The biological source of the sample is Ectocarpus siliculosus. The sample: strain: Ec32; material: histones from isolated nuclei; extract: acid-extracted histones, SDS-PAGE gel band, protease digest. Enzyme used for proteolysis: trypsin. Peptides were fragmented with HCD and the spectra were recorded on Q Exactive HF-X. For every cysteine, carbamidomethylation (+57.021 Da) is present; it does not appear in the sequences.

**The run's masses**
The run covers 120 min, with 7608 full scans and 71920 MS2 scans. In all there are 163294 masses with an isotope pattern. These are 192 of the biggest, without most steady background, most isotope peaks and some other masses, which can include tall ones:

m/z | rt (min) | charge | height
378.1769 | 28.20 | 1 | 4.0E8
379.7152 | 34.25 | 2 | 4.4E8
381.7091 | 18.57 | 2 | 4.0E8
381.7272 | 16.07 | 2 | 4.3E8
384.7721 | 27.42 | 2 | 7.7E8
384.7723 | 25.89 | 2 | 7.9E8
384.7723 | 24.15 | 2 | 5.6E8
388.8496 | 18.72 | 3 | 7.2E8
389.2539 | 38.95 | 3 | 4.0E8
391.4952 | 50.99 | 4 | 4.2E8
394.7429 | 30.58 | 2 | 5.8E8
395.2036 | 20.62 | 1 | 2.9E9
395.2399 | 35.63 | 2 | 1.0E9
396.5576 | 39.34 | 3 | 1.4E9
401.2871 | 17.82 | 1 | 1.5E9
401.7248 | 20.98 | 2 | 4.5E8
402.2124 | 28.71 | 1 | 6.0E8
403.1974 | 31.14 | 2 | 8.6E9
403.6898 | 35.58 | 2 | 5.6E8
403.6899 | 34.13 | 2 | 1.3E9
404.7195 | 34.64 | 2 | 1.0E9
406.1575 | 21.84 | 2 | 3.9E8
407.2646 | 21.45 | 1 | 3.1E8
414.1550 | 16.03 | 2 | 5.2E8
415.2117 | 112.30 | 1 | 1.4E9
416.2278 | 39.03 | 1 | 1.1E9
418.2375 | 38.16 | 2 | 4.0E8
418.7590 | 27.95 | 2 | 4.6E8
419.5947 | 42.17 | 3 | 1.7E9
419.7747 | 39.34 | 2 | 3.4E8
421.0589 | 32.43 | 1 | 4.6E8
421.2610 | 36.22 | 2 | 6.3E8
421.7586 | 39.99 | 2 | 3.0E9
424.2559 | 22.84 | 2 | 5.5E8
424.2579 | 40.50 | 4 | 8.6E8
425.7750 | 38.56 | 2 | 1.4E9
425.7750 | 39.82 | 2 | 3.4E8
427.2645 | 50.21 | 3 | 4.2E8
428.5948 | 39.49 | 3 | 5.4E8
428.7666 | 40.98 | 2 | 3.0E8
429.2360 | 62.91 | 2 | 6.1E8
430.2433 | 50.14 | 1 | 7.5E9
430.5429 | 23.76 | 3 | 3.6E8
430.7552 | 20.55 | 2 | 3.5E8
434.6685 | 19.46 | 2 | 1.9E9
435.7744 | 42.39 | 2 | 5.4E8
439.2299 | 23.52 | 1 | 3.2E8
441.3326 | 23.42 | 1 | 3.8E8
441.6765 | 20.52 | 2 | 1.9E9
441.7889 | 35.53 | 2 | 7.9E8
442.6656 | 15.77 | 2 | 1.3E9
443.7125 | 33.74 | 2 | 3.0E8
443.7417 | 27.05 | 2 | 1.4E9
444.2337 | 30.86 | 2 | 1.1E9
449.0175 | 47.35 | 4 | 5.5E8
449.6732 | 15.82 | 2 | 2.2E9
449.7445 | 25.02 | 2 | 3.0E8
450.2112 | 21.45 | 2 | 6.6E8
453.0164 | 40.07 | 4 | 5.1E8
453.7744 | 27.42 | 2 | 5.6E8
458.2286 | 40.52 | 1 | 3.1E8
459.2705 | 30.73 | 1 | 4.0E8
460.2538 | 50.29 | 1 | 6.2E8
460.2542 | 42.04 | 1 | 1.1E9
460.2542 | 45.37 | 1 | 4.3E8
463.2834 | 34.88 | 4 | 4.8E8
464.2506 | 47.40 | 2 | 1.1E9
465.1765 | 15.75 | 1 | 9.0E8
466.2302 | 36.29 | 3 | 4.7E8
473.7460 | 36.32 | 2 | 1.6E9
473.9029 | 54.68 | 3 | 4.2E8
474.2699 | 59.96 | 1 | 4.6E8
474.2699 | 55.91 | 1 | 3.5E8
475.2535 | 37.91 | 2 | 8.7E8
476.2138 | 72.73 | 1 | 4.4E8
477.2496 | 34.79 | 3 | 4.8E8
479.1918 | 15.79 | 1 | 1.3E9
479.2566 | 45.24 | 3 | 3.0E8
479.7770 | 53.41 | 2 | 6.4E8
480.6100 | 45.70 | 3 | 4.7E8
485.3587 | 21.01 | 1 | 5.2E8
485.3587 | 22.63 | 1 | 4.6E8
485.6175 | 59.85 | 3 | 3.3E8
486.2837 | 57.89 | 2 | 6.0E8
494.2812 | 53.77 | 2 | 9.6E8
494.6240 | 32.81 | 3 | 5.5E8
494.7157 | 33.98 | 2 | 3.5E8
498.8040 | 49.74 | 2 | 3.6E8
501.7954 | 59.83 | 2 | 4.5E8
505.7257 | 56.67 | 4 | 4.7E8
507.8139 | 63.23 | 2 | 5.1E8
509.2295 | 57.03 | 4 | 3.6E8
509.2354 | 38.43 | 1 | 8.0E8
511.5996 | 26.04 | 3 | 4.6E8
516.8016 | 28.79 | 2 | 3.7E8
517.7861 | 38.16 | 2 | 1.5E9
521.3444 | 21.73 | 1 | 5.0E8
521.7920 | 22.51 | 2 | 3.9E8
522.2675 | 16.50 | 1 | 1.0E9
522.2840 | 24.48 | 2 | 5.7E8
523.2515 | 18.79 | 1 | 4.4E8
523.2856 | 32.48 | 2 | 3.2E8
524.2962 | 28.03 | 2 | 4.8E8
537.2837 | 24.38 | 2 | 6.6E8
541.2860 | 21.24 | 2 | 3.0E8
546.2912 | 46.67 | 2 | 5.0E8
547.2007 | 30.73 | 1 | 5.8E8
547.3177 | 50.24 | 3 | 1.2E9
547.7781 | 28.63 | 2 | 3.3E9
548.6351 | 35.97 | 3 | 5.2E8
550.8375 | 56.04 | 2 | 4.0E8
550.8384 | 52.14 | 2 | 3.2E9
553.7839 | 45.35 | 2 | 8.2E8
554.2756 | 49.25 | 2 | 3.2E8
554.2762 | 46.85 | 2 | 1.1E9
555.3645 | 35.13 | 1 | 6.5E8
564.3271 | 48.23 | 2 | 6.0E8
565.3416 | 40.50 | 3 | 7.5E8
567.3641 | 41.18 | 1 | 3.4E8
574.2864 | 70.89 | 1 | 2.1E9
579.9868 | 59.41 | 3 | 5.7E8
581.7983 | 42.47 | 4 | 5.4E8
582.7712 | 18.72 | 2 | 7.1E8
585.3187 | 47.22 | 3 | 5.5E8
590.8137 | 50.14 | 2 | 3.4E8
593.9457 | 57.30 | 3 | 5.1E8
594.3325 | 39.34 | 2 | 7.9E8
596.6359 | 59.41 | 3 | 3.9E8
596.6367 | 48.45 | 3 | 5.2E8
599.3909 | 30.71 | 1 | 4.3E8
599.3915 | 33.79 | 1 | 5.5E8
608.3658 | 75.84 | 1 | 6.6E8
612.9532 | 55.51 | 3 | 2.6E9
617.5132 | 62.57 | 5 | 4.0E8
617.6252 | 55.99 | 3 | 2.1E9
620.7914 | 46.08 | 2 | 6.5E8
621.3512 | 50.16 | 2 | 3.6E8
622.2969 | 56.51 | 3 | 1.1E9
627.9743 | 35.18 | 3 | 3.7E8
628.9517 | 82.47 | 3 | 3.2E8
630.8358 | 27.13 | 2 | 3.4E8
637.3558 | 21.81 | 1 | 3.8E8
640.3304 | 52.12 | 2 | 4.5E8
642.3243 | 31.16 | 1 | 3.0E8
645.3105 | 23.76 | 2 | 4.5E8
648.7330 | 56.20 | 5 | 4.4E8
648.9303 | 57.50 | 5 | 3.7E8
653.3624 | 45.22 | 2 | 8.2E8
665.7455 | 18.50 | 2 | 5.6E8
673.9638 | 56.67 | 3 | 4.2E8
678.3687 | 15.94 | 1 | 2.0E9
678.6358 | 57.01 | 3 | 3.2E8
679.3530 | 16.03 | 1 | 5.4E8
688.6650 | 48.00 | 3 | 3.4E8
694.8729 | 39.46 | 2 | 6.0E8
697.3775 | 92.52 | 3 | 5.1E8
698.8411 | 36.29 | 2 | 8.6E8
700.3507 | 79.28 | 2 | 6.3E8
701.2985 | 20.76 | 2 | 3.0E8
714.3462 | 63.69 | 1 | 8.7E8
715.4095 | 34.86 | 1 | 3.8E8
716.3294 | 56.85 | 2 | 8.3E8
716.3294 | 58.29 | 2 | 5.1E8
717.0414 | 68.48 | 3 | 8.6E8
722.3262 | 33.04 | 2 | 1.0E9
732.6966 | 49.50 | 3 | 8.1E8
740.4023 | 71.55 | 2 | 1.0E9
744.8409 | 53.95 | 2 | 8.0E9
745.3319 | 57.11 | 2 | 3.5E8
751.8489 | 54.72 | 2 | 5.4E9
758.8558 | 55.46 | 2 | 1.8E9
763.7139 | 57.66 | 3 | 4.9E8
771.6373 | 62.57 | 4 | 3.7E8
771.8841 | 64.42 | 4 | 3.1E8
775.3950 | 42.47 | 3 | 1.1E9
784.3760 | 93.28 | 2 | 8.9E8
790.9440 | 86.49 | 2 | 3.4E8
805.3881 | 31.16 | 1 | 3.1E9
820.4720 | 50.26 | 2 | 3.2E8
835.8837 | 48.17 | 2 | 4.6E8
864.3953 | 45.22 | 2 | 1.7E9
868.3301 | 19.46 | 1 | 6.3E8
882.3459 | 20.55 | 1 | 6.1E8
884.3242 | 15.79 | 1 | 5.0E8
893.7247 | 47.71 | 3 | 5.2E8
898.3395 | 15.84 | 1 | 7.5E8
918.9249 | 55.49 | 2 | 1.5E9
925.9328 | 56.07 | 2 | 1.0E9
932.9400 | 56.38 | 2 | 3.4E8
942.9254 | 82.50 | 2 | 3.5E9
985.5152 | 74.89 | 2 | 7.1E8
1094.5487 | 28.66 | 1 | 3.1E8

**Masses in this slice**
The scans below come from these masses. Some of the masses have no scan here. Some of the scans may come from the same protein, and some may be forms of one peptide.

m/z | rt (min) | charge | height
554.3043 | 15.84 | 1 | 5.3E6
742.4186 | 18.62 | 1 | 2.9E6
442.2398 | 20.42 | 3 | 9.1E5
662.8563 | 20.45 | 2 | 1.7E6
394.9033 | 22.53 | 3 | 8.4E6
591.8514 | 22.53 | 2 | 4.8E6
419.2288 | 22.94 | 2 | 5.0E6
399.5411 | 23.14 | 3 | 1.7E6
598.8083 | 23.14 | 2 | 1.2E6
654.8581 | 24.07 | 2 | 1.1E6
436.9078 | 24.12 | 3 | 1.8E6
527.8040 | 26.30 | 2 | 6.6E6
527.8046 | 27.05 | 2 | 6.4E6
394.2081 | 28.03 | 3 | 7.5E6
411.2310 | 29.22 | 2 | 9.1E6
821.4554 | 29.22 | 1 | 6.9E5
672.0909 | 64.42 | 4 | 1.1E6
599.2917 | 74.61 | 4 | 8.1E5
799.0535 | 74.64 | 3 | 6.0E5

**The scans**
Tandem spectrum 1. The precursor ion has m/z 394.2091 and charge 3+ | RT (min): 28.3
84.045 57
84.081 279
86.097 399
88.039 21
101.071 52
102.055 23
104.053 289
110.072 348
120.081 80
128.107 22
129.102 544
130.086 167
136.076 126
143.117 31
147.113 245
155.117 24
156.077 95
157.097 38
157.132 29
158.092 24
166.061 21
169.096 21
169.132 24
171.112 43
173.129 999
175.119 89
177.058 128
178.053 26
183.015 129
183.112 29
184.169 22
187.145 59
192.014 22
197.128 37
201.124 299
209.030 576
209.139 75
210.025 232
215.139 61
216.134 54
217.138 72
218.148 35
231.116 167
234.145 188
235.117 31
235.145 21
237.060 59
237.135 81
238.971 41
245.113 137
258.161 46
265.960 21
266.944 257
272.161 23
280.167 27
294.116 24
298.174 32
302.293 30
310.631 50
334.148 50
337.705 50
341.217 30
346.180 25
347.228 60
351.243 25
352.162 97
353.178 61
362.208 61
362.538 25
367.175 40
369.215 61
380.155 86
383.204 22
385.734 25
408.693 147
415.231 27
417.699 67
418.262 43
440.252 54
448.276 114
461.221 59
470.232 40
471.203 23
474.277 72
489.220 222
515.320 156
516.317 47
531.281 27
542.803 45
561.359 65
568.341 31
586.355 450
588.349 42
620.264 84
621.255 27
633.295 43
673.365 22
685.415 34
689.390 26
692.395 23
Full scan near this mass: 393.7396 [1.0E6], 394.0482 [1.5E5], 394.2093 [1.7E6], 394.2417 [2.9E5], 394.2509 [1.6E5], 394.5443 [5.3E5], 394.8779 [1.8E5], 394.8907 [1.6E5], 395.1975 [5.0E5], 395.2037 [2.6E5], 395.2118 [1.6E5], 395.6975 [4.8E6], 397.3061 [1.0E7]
Proposed peptides:
1. HVDHMITLSK (99%)
Identified fragments: y(1)-H2O 129.102, immonium L/I 86.097, immonium H 110.072, immonium M 104.053, immonium K-NH3 84.081, y(1) 147.113, b(4) 489.220, y(2) 234.145, y(1)-NH3 130.086, b(7)-H2O 2+ 408.693, b(4) 2+ 245.113, y(4) 448.276, b(3) 352.162, b(5) 620.264, b(2) 237.135, a(2) 209.139, b(7) 2+ 417.699, y(5) 561.359, y(3) 347.228, a(4) 461.221, y(2)-H2O 216.134, y(6)-H2O 2+ 337.705, b(5) 2+ 310.631, b(3)-H2O 334.148, b(6) 2+ 367.175, y(7) 2+ 415.231, int MIT 346.180, y(6) 692.395, b(4)-H2O 471.203, immonium D 88.039
Another precursor seems to contribute: TVAPSLAK [z=2] - b(2) 201.124, y(2) 218.148, b(3) 272.161, b(4) 369.215, y(4) 418.262, y(5) 515.320, y(6) 586.355

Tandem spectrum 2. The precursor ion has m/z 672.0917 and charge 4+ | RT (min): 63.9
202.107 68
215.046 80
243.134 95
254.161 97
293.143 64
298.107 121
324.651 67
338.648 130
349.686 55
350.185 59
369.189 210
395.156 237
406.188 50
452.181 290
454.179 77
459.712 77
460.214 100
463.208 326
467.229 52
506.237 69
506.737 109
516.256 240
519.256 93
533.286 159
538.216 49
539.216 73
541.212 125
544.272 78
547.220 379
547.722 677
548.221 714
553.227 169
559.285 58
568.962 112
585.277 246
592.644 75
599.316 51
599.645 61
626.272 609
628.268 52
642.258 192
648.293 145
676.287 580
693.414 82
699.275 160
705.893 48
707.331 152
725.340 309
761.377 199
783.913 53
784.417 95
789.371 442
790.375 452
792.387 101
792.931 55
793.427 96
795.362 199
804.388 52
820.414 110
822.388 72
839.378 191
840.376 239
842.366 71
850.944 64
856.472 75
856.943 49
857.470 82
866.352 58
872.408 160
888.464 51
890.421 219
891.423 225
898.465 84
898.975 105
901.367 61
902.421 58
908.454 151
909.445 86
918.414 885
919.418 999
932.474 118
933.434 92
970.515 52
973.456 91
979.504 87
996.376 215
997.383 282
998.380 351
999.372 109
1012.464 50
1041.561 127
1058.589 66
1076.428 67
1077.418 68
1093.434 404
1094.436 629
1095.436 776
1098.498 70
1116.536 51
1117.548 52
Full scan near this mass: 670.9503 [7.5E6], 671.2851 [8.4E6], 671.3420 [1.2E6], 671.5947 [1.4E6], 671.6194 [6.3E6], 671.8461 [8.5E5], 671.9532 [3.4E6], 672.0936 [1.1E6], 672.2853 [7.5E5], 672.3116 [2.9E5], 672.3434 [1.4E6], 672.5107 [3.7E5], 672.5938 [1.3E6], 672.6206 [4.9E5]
Proposed peptides:
1. RQAMGYIYDKQLVHALFESGAER via the M+3 peak (45%)
2. RQAMGYIYDKQ[Deamidated]LVHALFESGAER via the M+2 peak (30%)
Deamidation and a 13C precursor both add about 1 Da.
Identified fragments (first sequence): y(8)-NH3 891.423, y(8)-H2O 890.421, y(7) 795.362, b(6) 707.331, y(8) 908.454, y(6) 648.293, b(7) 820.414, y(14) 2+ 13C 793.427, y(14)-NH3 2+ 784.417, y(5) 519.256, y(9) 979.504, b(5) 544.272, b(9) 1098.498, y(6) 2+ 324.651, y(14) 2+ 792.931, b(13) 2+ 783.913, b(19)-NH3 2+ 1117.548, y(10) 1116.536, y(11)-H2O 2+ 599.316

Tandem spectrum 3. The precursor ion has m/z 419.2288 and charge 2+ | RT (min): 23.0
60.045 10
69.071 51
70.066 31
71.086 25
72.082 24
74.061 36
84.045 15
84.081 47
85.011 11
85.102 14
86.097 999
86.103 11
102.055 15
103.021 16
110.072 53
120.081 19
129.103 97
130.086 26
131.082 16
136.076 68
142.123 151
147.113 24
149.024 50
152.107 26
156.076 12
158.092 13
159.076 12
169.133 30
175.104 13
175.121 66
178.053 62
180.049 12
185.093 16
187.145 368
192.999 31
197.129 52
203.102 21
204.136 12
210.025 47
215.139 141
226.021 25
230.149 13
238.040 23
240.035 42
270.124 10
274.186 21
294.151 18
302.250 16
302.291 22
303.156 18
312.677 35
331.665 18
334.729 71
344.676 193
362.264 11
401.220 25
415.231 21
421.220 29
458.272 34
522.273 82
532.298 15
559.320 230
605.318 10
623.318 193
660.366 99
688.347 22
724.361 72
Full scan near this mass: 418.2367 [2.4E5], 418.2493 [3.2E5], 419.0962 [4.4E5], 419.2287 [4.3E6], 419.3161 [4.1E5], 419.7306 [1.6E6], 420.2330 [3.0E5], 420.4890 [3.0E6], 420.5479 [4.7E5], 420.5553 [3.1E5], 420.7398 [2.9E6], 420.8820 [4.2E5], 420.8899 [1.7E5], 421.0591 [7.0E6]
Proposed peptides:
1. ITTTM[Oxidation]VR (99%)
Identified fragments: immonium L/I 86.097, a(2) 187.145, y(5)-CH4SO 559.320, y(5) 623.318, b(2) 215.139, y(6)-CH4SO 660.366, y(4) 522.273, y(6) 724.361, y(1) 175.121, b(2)-H2O 197.129, immonium T 74.061, y(4)-CH4SO 458.272, y(3) 421.220, immonium V 72.082, int TT 203.102, y(2) 274.186, y(5)-H2O 2+ 303.156, int TT-H2O 185.093, y(1)-NH3 158.092, y(5)-H2O 605.318

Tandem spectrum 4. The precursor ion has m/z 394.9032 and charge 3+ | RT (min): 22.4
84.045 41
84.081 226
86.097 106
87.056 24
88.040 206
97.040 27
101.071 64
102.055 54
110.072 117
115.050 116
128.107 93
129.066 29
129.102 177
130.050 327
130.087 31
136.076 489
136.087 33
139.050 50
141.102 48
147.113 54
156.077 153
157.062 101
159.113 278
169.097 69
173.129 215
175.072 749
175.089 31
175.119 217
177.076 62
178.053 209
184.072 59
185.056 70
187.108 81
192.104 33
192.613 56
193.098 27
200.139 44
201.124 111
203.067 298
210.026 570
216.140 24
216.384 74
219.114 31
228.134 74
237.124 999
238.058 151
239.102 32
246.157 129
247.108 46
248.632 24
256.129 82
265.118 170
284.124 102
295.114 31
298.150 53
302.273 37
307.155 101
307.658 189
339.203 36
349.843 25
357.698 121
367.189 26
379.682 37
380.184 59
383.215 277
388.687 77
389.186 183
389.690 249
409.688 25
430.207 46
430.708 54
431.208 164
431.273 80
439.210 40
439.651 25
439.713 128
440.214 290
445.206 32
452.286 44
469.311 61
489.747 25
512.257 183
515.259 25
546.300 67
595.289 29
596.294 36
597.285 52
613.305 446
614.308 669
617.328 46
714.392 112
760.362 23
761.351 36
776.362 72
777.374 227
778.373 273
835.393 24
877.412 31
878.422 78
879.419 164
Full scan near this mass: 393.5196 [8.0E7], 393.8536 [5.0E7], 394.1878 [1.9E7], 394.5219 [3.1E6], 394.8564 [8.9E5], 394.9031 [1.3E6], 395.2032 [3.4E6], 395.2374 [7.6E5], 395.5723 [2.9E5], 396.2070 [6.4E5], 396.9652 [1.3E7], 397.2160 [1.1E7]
Proposed peptides:
1. KLNLPADQRK (90%)
Identified fragments: immonium K-NH3 84.081, immonium D 88.040, y(1)-H2O 129.102, y(6) 2+ 357.698, y(6) 714.392, immonium L/I 86.097, y(3) 431.273, y(4) 546.300, immonium Q 101.071, b(4) 469.311, y(1) 147.113, y(5) 617.328, b(4)-NH3 452.286, immonium Q-NH3 84.045, b(3)-NH3 339.203, y(1)-NH3 130.087, immonium N 87.056, y(3) 2+ 216.140
Another precursor seems to contribute: DSVTYTEHAR [z=3] - y(1) 175.119, b(2) 203.067, y(2) 246.157, y(3) 383.215, y(4) 512.257, y(5) 613.305, y(7) 877.412

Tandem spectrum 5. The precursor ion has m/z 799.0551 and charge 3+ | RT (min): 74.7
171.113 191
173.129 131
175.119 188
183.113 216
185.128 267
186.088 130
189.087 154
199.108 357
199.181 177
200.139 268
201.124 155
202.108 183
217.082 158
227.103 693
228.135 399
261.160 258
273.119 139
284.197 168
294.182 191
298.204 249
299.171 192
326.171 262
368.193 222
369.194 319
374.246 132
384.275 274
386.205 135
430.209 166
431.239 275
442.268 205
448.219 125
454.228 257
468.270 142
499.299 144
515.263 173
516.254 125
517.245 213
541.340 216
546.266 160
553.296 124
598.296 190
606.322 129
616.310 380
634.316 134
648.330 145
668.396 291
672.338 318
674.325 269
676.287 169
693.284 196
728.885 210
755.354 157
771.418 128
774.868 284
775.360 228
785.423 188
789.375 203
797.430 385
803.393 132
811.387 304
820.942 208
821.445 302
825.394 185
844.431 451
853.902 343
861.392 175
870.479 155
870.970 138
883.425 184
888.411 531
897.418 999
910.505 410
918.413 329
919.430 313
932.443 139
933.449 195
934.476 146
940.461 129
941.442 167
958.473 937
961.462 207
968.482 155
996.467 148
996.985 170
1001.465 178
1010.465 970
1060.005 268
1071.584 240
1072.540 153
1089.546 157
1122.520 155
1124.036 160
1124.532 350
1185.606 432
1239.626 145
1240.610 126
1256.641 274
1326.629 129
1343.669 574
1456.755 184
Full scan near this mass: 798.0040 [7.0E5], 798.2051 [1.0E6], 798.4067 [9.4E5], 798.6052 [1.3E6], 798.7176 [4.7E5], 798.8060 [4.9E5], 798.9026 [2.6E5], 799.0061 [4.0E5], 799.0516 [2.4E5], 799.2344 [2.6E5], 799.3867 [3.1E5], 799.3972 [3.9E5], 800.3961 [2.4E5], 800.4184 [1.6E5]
Proposed peptides:
1. SEGGAGFGHAGGAVDDVLESLVHGR via the M+1 peak (85%)
Identified fragments: y(8) 910.505, y(7) 797.430, y(3) 369.194, y(6) 668.396, b(16) 2+ 693.284, y(1) 175.119, y(20) 2+ 996.985, b(2) 217.082, y(23) 2+ 1089.546, y(19) 2+ 968.482, a(2) 189.087, y(11) 1239.626, y(4) 468.270

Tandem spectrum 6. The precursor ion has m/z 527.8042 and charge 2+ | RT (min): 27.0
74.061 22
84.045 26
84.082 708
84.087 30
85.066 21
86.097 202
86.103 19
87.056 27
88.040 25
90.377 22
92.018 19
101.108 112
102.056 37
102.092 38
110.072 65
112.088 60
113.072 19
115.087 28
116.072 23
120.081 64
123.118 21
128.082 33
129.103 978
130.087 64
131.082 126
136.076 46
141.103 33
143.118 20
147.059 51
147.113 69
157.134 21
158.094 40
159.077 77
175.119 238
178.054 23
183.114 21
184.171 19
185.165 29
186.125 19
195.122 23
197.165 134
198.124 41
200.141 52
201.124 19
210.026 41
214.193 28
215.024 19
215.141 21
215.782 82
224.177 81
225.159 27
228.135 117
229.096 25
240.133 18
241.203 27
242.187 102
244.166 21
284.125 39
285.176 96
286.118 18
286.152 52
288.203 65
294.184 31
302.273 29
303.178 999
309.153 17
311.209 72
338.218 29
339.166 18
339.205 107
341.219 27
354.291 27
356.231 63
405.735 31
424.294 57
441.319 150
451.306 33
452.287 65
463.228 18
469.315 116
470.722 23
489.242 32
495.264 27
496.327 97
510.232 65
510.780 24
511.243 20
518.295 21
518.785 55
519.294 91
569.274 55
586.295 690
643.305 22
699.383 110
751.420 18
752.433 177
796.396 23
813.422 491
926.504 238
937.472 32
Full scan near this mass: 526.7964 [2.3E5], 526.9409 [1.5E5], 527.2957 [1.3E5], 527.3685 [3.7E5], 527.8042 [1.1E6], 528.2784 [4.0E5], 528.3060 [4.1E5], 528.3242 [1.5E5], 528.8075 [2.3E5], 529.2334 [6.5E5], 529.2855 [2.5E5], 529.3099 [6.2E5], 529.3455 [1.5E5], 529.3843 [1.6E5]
Compared with scan 4, the neutral mass is about 128.09 Da lighter. Shared peaks include scan 4's b(4). Moved by the same mass: scan 4's y(3) to 303.178 (y(2) here), y(5) to 489.242 (y(4) here), y(6) to 586.295 (y(5) here).
Proposed peptides:
1. KLNLPADQR (99%)
Identified fragments: y(2) 303.178, immonium K-NH3 84.082, y(5) 586.295, y(7) 813.422, y(1) 175.119, y(8) 926.504, immonium L/I 86.097, b(7) 752.433, a(4) 441.319, int LN 228.135, b(4) 469.315, a(1) 101.108, y(6) 699.383, b(3)-NH3 339.205, b(2) 242.187, precursor-NH3 2+ 519.294, b(2)-H2O 224.177, b(4)-NH3 452.287, b(3) 356.231, immonium R-NH3 112.088, y(5)-NH3 569.274, y(2)-NH3 286.152, int LN-CO 200.141, y(1)-NH3 158.094, int PAD 284.125, b(4)-H2O 451.306, y(4) 489.242, b(3)-H2O 338.218, a(2) 214.193, immonium N 87.056, b(2)-NH3 225.159, int LNL 341.219, immonium Q-NH3 84.045, immonium D 88.040, y(7)-NH3 796.396

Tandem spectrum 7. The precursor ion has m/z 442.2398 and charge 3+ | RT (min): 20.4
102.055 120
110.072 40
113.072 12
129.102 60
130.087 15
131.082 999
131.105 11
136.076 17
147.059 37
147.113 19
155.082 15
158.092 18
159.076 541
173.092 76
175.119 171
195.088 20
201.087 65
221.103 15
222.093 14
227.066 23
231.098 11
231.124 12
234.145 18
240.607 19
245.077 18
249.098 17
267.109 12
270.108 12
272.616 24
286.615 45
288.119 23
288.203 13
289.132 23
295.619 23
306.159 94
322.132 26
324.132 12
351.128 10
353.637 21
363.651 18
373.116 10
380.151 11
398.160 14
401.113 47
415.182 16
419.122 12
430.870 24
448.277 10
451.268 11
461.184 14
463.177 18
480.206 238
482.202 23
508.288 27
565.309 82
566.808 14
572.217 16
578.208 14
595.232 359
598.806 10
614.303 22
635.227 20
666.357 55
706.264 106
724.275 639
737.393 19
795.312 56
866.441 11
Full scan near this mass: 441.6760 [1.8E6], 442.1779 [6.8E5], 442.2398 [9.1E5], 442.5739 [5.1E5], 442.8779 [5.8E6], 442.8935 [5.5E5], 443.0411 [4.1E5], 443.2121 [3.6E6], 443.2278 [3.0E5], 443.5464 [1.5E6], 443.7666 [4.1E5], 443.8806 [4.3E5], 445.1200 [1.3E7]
Relative to scan 1, this peptide measures about 144.09 Da heavier. Shared peaks include that scan's y(1), y(2) and y(4).
Proposed peptides:
1. KHVDHM[Oxidation]ITLSK (90%)
Identified fragments: y(1)-H2O 129.102, immonium H 110.072, y(1) 147.113, y(2) 234.145, y(1)-NH3 130.087, y(10)-CH4SO 2+ 566.808, y(4) 448.277, y(10) 2+ 598.806
Another precursor seems to contribute: EHGHEATGGYIR [z=3] - y(1) 175.119, b(2) 267.109, y(2) 288.203, b(3) 324.132, y(3) 451.268, y(4) 508.288, y(5) 565.309, y(6) 666.357, y(7) 737.393, y(8) 866.441

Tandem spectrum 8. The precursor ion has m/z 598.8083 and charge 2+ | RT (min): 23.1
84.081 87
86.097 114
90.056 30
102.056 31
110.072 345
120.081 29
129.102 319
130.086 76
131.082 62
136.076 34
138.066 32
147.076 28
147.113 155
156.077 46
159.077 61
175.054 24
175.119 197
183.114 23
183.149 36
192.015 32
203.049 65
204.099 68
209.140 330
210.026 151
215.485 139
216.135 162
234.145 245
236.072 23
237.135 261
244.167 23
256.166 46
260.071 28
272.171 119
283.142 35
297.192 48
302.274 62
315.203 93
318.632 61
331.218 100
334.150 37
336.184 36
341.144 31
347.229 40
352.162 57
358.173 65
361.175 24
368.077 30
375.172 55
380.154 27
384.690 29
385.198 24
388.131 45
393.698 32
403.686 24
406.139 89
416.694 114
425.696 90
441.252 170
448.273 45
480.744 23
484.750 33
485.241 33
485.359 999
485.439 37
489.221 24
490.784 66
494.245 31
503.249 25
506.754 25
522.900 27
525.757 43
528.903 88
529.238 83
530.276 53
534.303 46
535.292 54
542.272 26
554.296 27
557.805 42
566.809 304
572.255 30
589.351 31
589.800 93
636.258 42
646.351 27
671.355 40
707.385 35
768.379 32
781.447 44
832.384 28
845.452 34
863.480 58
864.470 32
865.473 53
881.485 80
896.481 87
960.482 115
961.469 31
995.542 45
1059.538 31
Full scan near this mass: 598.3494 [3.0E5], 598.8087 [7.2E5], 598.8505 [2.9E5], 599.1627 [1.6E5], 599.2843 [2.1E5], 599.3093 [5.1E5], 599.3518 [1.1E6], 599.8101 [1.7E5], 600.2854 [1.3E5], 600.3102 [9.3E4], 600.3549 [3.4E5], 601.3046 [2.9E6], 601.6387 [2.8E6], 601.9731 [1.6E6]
Relative to scan 1, this peptide measures about 16.00 Da heavier. Shared peaks include that scan's b(2), b(3), b(4), y(1), y(2), y(3) and y(4). Shifted by that mass, divided by the ion's charge: that scan's b(5) to 636.258, b(5) 2+ to 318.632, b(6) 2+ to 375.172, b(7) 2+ to 425.696.
Proposed peptides:
1. HVDHM[Oxidation]ITLSK (99%)
Identified fragments: immonium H 110.072, a(2) 209.140, y(1)-H2O 129.102, precursor-CH4SO 2+ 566.809, b(2) 237.135, y(2) 234.145, y(2)-H2O 216.135, y(1) 147.113, y(8) 960.482, immonium L/I 86.097, b(7)-H2O 2+ 416.694, precursor-H2O 2+ 589.800, b(7) 2+ 425.696, immonium K-NH3 84.081, y(8)-CH4SO 896.481, y(1)-NH3 130.086, b(5) 2+ 318.632, b(3) 352.162, b(6) 2+ 375.172, y(9) 2+ 530.276, y(4) 448.273, b(9) 2+ 525.757, b(5) 636.258, y(3) 347.229, b(3)-H2O 334.150, y(7) 845.452, y(9) 1059.538, b(5)-CH4SO 572.255, b(7)-H2O 832.384, b(4) 489.221, y(8) 2+ 480.744

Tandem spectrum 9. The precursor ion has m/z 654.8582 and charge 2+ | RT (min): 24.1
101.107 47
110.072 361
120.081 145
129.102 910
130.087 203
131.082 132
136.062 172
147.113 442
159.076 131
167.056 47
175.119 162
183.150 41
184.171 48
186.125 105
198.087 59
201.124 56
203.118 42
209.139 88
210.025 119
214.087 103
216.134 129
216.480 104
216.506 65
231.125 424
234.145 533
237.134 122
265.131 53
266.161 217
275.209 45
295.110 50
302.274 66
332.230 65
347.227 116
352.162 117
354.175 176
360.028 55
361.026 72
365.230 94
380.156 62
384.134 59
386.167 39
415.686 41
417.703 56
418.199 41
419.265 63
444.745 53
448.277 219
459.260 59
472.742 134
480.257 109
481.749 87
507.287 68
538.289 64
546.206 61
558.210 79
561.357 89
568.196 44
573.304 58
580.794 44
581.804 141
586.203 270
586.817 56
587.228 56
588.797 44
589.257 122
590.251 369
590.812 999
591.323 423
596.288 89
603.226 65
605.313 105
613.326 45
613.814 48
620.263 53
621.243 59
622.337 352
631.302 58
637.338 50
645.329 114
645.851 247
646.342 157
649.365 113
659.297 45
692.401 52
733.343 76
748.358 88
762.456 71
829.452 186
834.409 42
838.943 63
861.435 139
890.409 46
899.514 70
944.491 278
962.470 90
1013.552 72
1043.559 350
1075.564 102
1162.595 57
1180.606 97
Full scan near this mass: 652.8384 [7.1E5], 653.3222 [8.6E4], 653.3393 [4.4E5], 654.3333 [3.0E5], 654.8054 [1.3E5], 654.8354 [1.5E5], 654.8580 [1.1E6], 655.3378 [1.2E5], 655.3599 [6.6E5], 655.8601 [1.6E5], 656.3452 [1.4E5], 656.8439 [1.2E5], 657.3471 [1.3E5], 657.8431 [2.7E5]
Against scan 7, the neutral mass is about 16.00 Da lighter. Recurring here: scan 7's y(1), y(2) and y(4). Shifted by that mass, divided by the ion's charge: that scan's y(10) 2+ to 590.812.
Proposed peptides:
1. KHVDHMITLSK (99%)
Identified fragments: y(10) 2+ 590.812, y(1)-H2O 129.102, y(2) 234.145, y(1) 147.113, immonium H 110.072, y(9) 1043.559, y(8) 944.491, precursor-H2O 2+ 645.851, y(4) 448.277, b(2) 266.161, y(1)-NH3 130.087, y(7) 829.452, precursor-NH3 2+ 646.342, b(10) 2+ 581.804, b(7) 861.435, y(8) 2+ 472.742, y(2)-H2O 216.134, int HV 237.134, int HVD 352.162, y(3) 347.227, b(4) 480.257, b(9) 1075.564, y(10) 1180.606, b(3) 365.230, b(8) 962.470, y(5) 561.357, int HV-CO 209.139, b(6) 748.358, b(8) 2+ 481.749, b(9) 2+ 538.289, int MITL 459.260, int DHM 384.134, b(10) 1162.595, int LS 201.124, y(6) 692.401, a(1) 101.107

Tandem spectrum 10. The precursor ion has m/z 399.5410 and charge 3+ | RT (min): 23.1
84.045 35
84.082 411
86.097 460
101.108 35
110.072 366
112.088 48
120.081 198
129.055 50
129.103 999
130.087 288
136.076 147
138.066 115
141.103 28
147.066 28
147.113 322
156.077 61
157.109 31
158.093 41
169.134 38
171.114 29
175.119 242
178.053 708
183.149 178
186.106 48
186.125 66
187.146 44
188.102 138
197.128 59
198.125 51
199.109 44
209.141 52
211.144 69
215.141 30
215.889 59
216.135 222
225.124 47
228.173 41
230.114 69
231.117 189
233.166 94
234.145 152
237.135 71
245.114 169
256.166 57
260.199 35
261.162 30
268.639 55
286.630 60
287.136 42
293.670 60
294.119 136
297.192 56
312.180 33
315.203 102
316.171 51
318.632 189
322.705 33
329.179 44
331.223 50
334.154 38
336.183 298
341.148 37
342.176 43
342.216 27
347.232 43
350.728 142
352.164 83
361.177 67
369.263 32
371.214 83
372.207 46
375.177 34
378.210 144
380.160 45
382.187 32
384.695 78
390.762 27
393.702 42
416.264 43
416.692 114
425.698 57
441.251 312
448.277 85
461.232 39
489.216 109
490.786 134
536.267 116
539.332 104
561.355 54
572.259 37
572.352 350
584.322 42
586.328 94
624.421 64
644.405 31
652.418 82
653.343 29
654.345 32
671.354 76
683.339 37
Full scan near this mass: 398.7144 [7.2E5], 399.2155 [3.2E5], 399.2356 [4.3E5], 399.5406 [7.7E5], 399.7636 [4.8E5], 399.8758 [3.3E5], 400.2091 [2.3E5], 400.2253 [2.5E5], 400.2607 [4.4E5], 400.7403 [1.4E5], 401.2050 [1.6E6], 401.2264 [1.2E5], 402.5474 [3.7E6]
The same neutral mass as scan 8, in a different charge state and at about the same time. Shared peaks include scan 8's b(4), b(5) 2+, b(6) 2+, b(7) 2+, y(1), y(2), y(3) and y(4).
Proposed peptides:
1. HVDHM[Oxidation]ITLSK (99%)
Identified fragments: y(1)-H2O 129.103, immonium L/I 86.097, immonium K-NH3 84.082, immonium H 110.072, y(1) 147.113, y(1)-NH3 130.087, y(2)-H2O 216.135, b(5) 2+ 318.632, b(4) 2+ 245.114, y(2) 234.145, precursor-CH4SO 3+ 378.210, b(7)-H2O 2+ 416.692, b(4) 489.216, y(4) 448.277, b(3) 352.164, b(2) 237.135, b(7) 2+ 425.698, a(2) 209.141, y(3) 347.232, b(3)-H2O 334.154, b(5)-CH4SO 572.259, immonium K 101.108, b(6) 2+ 375.177

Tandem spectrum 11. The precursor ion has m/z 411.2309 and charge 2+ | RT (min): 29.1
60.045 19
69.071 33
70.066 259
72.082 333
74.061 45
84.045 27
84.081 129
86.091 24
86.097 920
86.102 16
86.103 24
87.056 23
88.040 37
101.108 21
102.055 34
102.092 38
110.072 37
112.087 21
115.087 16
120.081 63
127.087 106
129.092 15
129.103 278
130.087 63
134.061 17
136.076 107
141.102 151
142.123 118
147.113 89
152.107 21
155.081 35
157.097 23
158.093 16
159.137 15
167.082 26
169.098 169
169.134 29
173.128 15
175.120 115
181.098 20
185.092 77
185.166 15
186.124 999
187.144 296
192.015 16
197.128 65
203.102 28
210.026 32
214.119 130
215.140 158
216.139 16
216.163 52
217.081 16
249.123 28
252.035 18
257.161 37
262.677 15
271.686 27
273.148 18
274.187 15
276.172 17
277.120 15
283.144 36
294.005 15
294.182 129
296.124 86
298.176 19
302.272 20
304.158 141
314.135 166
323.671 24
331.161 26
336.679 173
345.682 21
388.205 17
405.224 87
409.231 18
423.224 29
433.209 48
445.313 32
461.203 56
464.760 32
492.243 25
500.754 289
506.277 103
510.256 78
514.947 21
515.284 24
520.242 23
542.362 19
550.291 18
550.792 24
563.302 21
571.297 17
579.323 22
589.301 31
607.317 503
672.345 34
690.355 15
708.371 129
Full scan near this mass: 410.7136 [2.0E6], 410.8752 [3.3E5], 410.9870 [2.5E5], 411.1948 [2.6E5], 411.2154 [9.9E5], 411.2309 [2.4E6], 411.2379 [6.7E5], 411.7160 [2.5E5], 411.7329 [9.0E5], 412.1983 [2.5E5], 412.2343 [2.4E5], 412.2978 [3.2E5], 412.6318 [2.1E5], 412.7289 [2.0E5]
Compared with scan 3, the neutral mass is about 16.00 Da lighter. Recurring here: that scan's b(2), y(1) and y(2). Shifted by that mass: that scan's y(3) to 405.224, y(4) to 506.277, y(5) to 607.317, y(6) to 708.371.
Proposed peptides:
1. ITTTMVR (99%)
Identified fragments: immonium L/I 86.097, y(5) 607.317, immonium V 72.082, a(2) 187.144, b(2) 215.140, y(6) 708.371, y(1) 175.120, y(4) 506.277, y(3) 405.224, b(2)-H2O 197.128, int TTMV 433.209, immonium T 74.061, y(2)-NH3 257.161, y(6)-H2O 2+ 345.682, immonium R-NH3 112.087, b(3)-H2O 298.176, y(3)-NH3 388.205, y(1)-NH3 158.093, y(6)-H2O 690.355, y(2) 274.187

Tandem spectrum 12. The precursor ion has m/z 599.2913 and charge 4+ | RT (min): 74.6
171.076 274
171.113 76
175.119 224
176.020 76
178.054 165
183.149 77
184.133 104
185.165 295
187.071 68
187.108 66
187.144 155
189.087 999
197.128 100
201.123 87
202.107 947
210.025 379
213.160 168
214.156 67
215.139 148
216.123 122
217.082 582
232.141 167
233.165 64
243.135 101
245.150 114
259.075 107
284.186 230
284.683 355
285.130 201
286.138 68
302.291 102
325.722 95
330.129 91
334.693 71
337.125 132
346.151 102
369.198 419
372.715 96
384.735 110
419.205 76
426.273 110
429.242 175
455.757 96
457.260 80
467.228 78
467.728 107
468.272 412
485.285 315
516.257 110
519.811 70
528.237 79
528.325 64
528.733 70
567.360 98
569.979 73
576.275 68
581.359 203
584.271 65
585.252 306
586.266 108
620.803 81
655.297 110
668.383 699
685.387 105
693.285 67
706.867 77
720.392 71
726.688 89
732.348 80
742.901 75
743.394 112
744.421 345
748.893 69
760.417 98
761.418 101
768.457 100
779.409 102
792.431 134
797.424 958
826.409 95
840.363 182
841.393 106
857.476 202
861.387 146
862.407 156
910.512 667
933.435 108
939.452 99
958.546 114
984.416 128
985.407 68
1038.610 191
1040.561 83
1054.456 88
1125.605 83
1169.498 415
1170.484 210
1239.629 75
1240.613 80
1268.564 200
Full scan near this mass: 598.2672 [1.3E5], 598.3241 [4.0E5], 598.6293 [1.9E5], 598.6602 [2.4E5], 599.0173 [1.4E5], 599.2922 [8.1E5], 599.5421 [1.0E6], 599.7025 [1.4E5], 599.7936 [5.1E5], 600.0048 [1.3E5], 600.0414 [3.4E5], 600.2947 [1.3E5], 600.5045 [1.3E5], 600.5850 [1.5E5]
Proposed peptides:
1. SEGGAGFGHAGGAVDDVLESLVHGR (99%)
Identified fragments: a(2) 189.087, y(7) 797.424, y(6) 668.383, y(8) 910.512, b(2) 217.082, y(3) 369.198, y(4) 468.272, y(1) 175.119, y(5) 581.359, y(2) 232.141, y(7)-H2O 779.409, y(8) 2+ 455.757, int VDD 330.129, y(23) 3+ 726.688, y(11) 1239.629, y(6) 2+ 334.693, b(13) 2+ 528.733, int AVD 286.138, b(12) 985.407, b(16) 2+ 693.285

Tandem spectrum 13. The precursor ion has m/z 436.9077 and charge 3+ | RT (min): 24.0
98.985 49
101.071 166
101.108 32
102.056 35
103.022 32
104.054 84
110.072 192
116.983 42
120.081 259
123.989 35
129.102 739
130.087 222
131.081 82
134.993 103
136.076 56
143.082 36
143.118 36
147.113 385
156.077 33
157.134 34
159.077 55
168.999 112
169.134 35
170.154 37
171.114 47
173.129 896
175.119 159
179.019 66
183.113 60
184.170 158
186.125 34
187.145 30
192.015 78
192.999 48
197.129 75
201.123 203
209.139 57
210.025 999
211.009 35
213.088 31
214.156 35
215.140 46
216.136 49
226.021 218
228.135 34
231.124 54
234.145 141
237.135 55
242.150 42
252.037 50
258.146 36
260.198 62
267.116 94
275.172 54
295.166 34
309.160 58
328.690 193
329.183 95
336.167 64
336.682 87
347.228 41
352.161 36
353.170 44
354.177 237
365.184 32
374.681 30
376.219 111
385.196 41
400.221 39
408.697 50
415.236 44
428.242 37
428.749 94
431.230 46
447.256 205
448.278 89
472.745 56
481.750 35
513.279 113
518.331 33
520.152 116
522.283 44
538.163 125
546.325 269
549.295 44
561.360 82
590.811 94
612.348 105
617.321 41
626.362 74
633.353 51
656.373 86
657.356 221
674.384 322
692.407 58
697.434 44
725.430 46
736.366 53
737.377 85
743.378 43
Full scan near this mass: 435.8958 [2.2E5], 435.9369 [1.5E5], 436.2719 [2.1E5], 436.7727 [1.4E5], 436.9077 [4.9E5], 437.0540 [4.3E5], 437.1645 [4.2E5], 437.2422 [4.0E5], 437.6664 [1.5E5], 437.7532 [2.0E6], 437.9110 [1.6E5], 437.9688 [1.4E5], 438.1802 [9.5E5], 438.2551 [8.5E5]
Same neutral mass as scan 9, at another charge and at about the same time. Shared peaks include that scan's y(1), y(2), y(3), y(4), y(5), y(6), y(8) 2+ and y(10) 2+.
Proposed peptides:
1. KHVDHMITLSK (99%)
Identified fragments: y(1)-H2O 129.102, y(1) 147.113, y(6)-H2O 674.384, y(1)-NH3 130.087, immonium H 110.072, y(2) 234.145, y(9)-H2O 2+ 513.279, y(10) 2+ 590.811, y(4) 448.278, immonium M 104.054, y(5) 561.360, b(5) 2+ 309.160, y(6) 692.407, y(8) 2+ 472.745, y(2)-H2O 216.136, b(7) 2+ 431.230, y(9) 2+ 522.283, y(7) 2+ 415.236, y(3) 347.228, b(5) 617.321, int HVD 352.161, b(8) 2+ 481.750, a(1) 101.108, b(6) 2+ 374.681

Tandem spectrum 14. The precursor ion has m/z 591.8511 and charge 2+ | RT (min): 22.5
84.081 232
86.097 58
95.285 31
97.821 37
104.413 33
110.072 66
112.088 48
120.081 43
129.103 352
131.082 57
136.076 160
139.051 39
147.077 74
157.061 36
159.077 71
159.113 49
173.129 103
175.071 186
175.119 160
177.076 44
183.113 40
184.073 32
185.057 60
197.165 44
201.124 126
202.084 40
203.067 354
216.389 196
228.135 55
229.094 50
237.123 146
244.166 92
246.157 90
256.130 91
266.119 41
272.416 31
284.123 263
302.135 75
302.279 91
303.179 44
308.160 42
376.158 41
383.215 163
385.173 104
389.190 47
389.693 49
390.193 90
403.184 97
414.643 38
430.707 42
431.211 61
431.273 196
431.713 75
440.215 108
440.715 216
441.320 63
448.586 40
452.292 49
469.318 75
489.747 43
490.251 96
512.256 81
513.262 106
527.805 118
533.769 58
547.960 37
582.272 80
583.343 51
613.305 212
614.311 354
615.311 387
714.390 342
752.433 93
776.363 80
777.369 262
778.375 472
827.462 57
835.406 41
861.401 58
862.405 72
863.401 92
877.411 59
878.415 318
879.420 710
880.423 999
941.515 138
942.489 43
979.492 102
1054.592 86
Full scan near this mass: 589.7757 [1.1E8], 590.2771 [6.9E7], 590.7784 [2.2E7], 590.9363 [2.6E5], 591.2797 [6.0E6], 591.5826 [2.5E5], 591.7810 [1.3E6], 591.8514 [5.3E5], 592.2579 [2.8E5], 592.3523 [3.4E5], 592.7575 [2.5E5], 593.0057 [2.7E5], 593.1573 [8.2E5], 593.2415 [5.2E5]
The same neutral mass as scan 4, in a different charge state and at about the same time. The peaks in common include that scan's b(4), y(3) and y(6).
Proposed peptides:
1. KLNLPADQRK (90%)
Identified fragments: y(1)-H2O 129.103, y(6) 714.390, immonium K-NH3 84.081, y(3) 431.273, y(8) 941.515, y(9) 2+ 527.805, b(7) 752.433, y(9) 1054.592, b(4) 469.318, a(4) 441.320, immonium L/I 86.097, y(7) 827.462, precursor-NH3 2+ 583.343, b(4)-NH3 452.292, immonium R-NH3 112.088

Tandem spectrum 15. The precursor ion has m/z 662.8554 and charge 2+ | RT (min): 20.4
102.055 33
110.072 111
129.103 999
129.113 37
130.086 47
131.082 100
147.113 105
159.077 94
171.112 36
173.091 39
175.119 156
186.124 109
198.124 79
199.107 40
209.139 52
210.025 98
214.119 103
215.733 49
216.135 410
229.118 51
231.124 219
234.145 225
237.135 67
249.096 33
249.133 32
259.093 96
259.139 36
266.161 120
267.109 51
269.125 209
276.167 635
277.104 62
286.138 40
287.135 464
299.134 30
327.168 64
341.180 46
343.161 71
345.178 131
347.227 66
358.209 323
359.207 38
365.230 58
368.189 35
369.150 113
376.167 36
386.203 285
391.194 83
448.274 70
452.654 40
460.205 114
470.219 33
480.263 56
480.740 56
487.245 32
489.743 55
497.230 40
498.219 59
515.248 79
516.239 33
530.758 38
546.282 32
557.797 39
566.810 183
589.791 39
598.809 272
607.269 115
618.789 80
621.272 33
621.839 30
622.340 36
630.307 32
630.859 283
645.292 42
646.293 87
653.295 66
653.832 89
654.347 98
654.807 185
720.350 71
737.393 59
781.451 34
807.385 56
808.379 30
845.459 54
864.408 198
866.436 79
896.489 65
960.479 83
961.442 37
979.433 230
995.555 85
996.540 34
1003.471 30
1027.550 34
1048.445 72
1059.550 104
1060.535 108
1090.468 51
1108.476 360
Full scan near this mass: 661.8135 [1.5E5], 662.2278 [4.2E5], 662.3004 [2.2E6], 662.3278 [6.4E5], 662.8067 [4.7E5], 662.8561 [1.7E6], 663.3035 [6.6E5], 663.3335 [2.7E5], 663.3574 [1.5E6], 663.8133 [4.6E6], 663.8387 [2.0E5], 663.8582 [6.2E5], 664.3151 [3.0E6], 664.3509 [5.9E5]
Same neutral mass as scan 7, at another charge and at about the same time. Shared peaks include that scan's y(1), y(2), y(4) and y(10) 2+.
Proposed peptides:
1. KHVDHM[Oxidation]ITLSK (99%)
Identified fragments: y(1)-H2O 129.103, y(2)-H2O 216.135, precursor-CH4SO 2+ 630.859, y(10) 2+ 598.809, y(2) 234.145, y(10)-CH4SO 2+ 566.810, b(2) 266.161, immonium H 110.072, y(1) 147.113, y(9) 1059.550, precursor-NH3 2+ 654.347, y(9)-CH4SO 995.555, y(8) 960.479, y(4) 448.274, y(3) 347.227, y(8)-CH4SO 896.489, b(3) 365.230, b(4) 480.263, y(8) 2+ 480.740, b(8) 2+ 489.743, y(7) 845.459, y(1)-NH3 130.086, b(8)-NH3 961.442, y(7)-CH4SO 781.451, b(9) 2+ 546.282, b(2)-NH3 249.133
Another precursor seems to contribute: SKEDGSITDDTR [z=2] - y(1) 175.119, y(2) 276.167, b(3) 345.178, y(3) 391.194, b(4) 460.205, y(5) 607.269, y(6) 720.350, y(7) 807.385, y(8) 864.408, y(9) 979.433, b(10) 1048.445, y(10) 1108.476

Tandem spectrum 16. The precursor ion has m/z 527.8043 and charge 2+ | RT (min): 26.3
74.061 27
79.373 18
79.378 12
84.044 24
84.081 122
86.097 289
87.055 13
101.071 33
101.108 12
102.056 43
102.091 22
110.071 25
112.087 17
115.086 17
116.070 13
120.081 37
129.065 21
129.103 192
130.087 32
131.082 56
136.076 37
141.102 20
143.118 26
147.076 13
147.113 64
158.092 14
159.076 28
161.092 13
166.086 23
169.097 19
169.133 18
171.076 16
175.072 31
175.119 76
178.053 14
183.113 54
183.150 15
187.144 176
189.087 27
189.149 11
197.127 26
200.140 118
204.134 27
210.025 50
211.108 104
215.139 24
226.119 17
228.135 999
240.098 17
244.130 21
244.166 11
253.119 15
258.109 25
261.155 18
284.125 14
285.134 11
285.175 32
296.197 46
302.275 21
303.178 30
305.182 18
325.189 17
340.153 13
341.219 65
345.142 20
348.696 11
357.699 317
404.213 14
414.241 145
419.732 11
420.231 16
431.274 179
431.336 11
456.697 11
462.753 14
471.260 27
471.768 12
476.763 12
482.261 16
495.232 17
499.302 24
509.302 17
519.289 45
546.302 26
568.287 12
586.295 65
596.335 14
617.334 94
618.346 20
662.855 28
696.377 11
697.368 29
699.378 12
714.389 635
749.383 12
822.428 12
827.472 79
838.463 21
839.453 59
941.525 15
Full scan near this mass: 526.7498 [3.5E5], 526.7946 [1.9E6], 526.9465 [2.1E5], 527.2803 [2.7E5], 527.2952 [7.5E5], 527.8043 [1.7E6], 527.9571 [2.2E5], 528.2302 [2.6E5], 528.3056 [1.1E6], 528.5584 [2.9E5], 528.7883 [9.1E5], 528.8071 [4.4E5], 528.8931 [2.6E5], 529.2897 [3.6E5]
Against scan 14, the neutral mass is about 128.09 Da lighter. Recurring here: scan 14's y(3), y(6), y(7) and y(8). Moved by the same mass: scan 14's b(4) to 341.219 (b(3) here).
Proposed peptides:
1. LNLPADQRK (99%)
Identified fragments: b(2) 228.135, y(6) 714.389, y(6) 2+ 357.699, immonium L/I 86.097, y(1)-H2O 129.103, y(3) 431.274, y(7) 2+ 414.241, immonium K-NH3 84.081, a(2) 200.140, b(2)-NH3 211.108, y(5) 617.334, y(7) 827.472, b(3) 341.219, y(1) 147.113, precursor-NH3 2+ 519.289, immonium Q 101.071, y(1)-NH3 130.087, y(6)-NH3 697.368, y(8) 2+ 471.260, y(4) 546.302, immonium Q-NH3 84.044, int PA-CO 141.102, int PA 169.097, immonium R-NH3 112.087, int NLP 325.189, y(8) 941.525, int PAD 284.125, y(8)-NH3 2+ 462.753, immonium N 87.055, int PADQR 568.287, immonium K 101.108, y(6)-H2O 696.377, y(6)-H2O 2+ 348.696

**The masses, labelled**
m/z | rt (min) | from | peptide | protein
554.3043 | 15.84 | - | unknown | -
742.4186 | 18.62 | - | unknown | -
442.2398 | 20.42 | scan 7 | KHVDHM[Oxidation]ITLSK | Large ribosomal subunit protein bL17c (D7G590)
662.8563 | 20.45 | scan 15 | KHVDHM[Oxidation]ITLSK | Large ribosomal subunit protein bL17c (D7G590)
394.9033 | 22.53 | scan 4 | KLNLPADQRK | Large ribosomal subunit protein bL17c (D7G590)
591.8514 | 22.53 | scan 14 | KLNLPADQRK | Large ribosomal subunit protein bL17c (D7G590)
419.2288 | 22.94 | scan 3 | ITTTM[Oxidation]VR | Large ribosomal subunit protein bL17c (D7G590)
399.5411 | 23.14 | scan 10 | HVDHM[Oxidation]ITLSK | Large ribosomal subunit protein bL17c (D7G590)
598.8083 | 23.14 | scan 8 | HVDHM[Oxidation]ITLSK | Large ribosomal subunit protein bL17c (D7G590)
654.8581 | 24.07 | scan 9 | KHVDHMITLSK | Large ribosomal subunit protein bL17c (D7G590)
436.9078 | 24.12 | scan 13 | KHVDHMITLSK | Large ribosomal subunit protein bL17c (D7G590)
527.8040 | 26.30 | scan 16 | LNLPADQRK | Large ribosomal subunit protein bL17c (D7G590)
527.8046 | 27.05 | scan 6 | KLNLPADQR | Large ribosomal subunit protein bL17c (D7G590)
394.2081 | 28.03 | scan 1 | HVDHMITLSK | Large ribosomal subunit protein bL17c (D7G590)
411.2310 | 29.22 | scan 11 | ITTTMVR | Large ribosomal subunit protein bL17c (D7G590)
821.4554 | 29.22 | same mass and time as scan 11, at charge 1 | ITTTMVR | Large ribosomal subunit protein bL17c (D7G590)
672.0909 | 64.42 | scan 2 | RQAMGYIYDKQLVHALFESGAER via the M+3 peak (only a guess) | Large ribosomal subunit protein bL17c (D7G590), if the peptide is right
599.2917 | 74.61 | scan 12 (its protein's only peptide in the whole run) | SEGGAGFGHAGGAVDDVLESLVHGR | VWFA domain-containing protein (D8LK28) (rests on one peptide)
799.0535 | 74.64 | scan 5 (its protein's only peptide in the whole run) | SEGGAGFGHAGGAVDDVLESLVHGR via the M+1 peak | VWFA domain-containing protein (D8LK28) (rests on one peptide)

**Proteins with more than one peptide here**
- Scans 1, 3, 4, 6, 7, 8, 9, 10, 11, 13, 14, 15 and 16: 6 peptides of Large ribosomal subunit protein bL17c (Esi_0063_0061, D7G590). These scans cover residues 74-83, 99-105 and 111-121 of its 181 residues. Scan 2 may belong here too.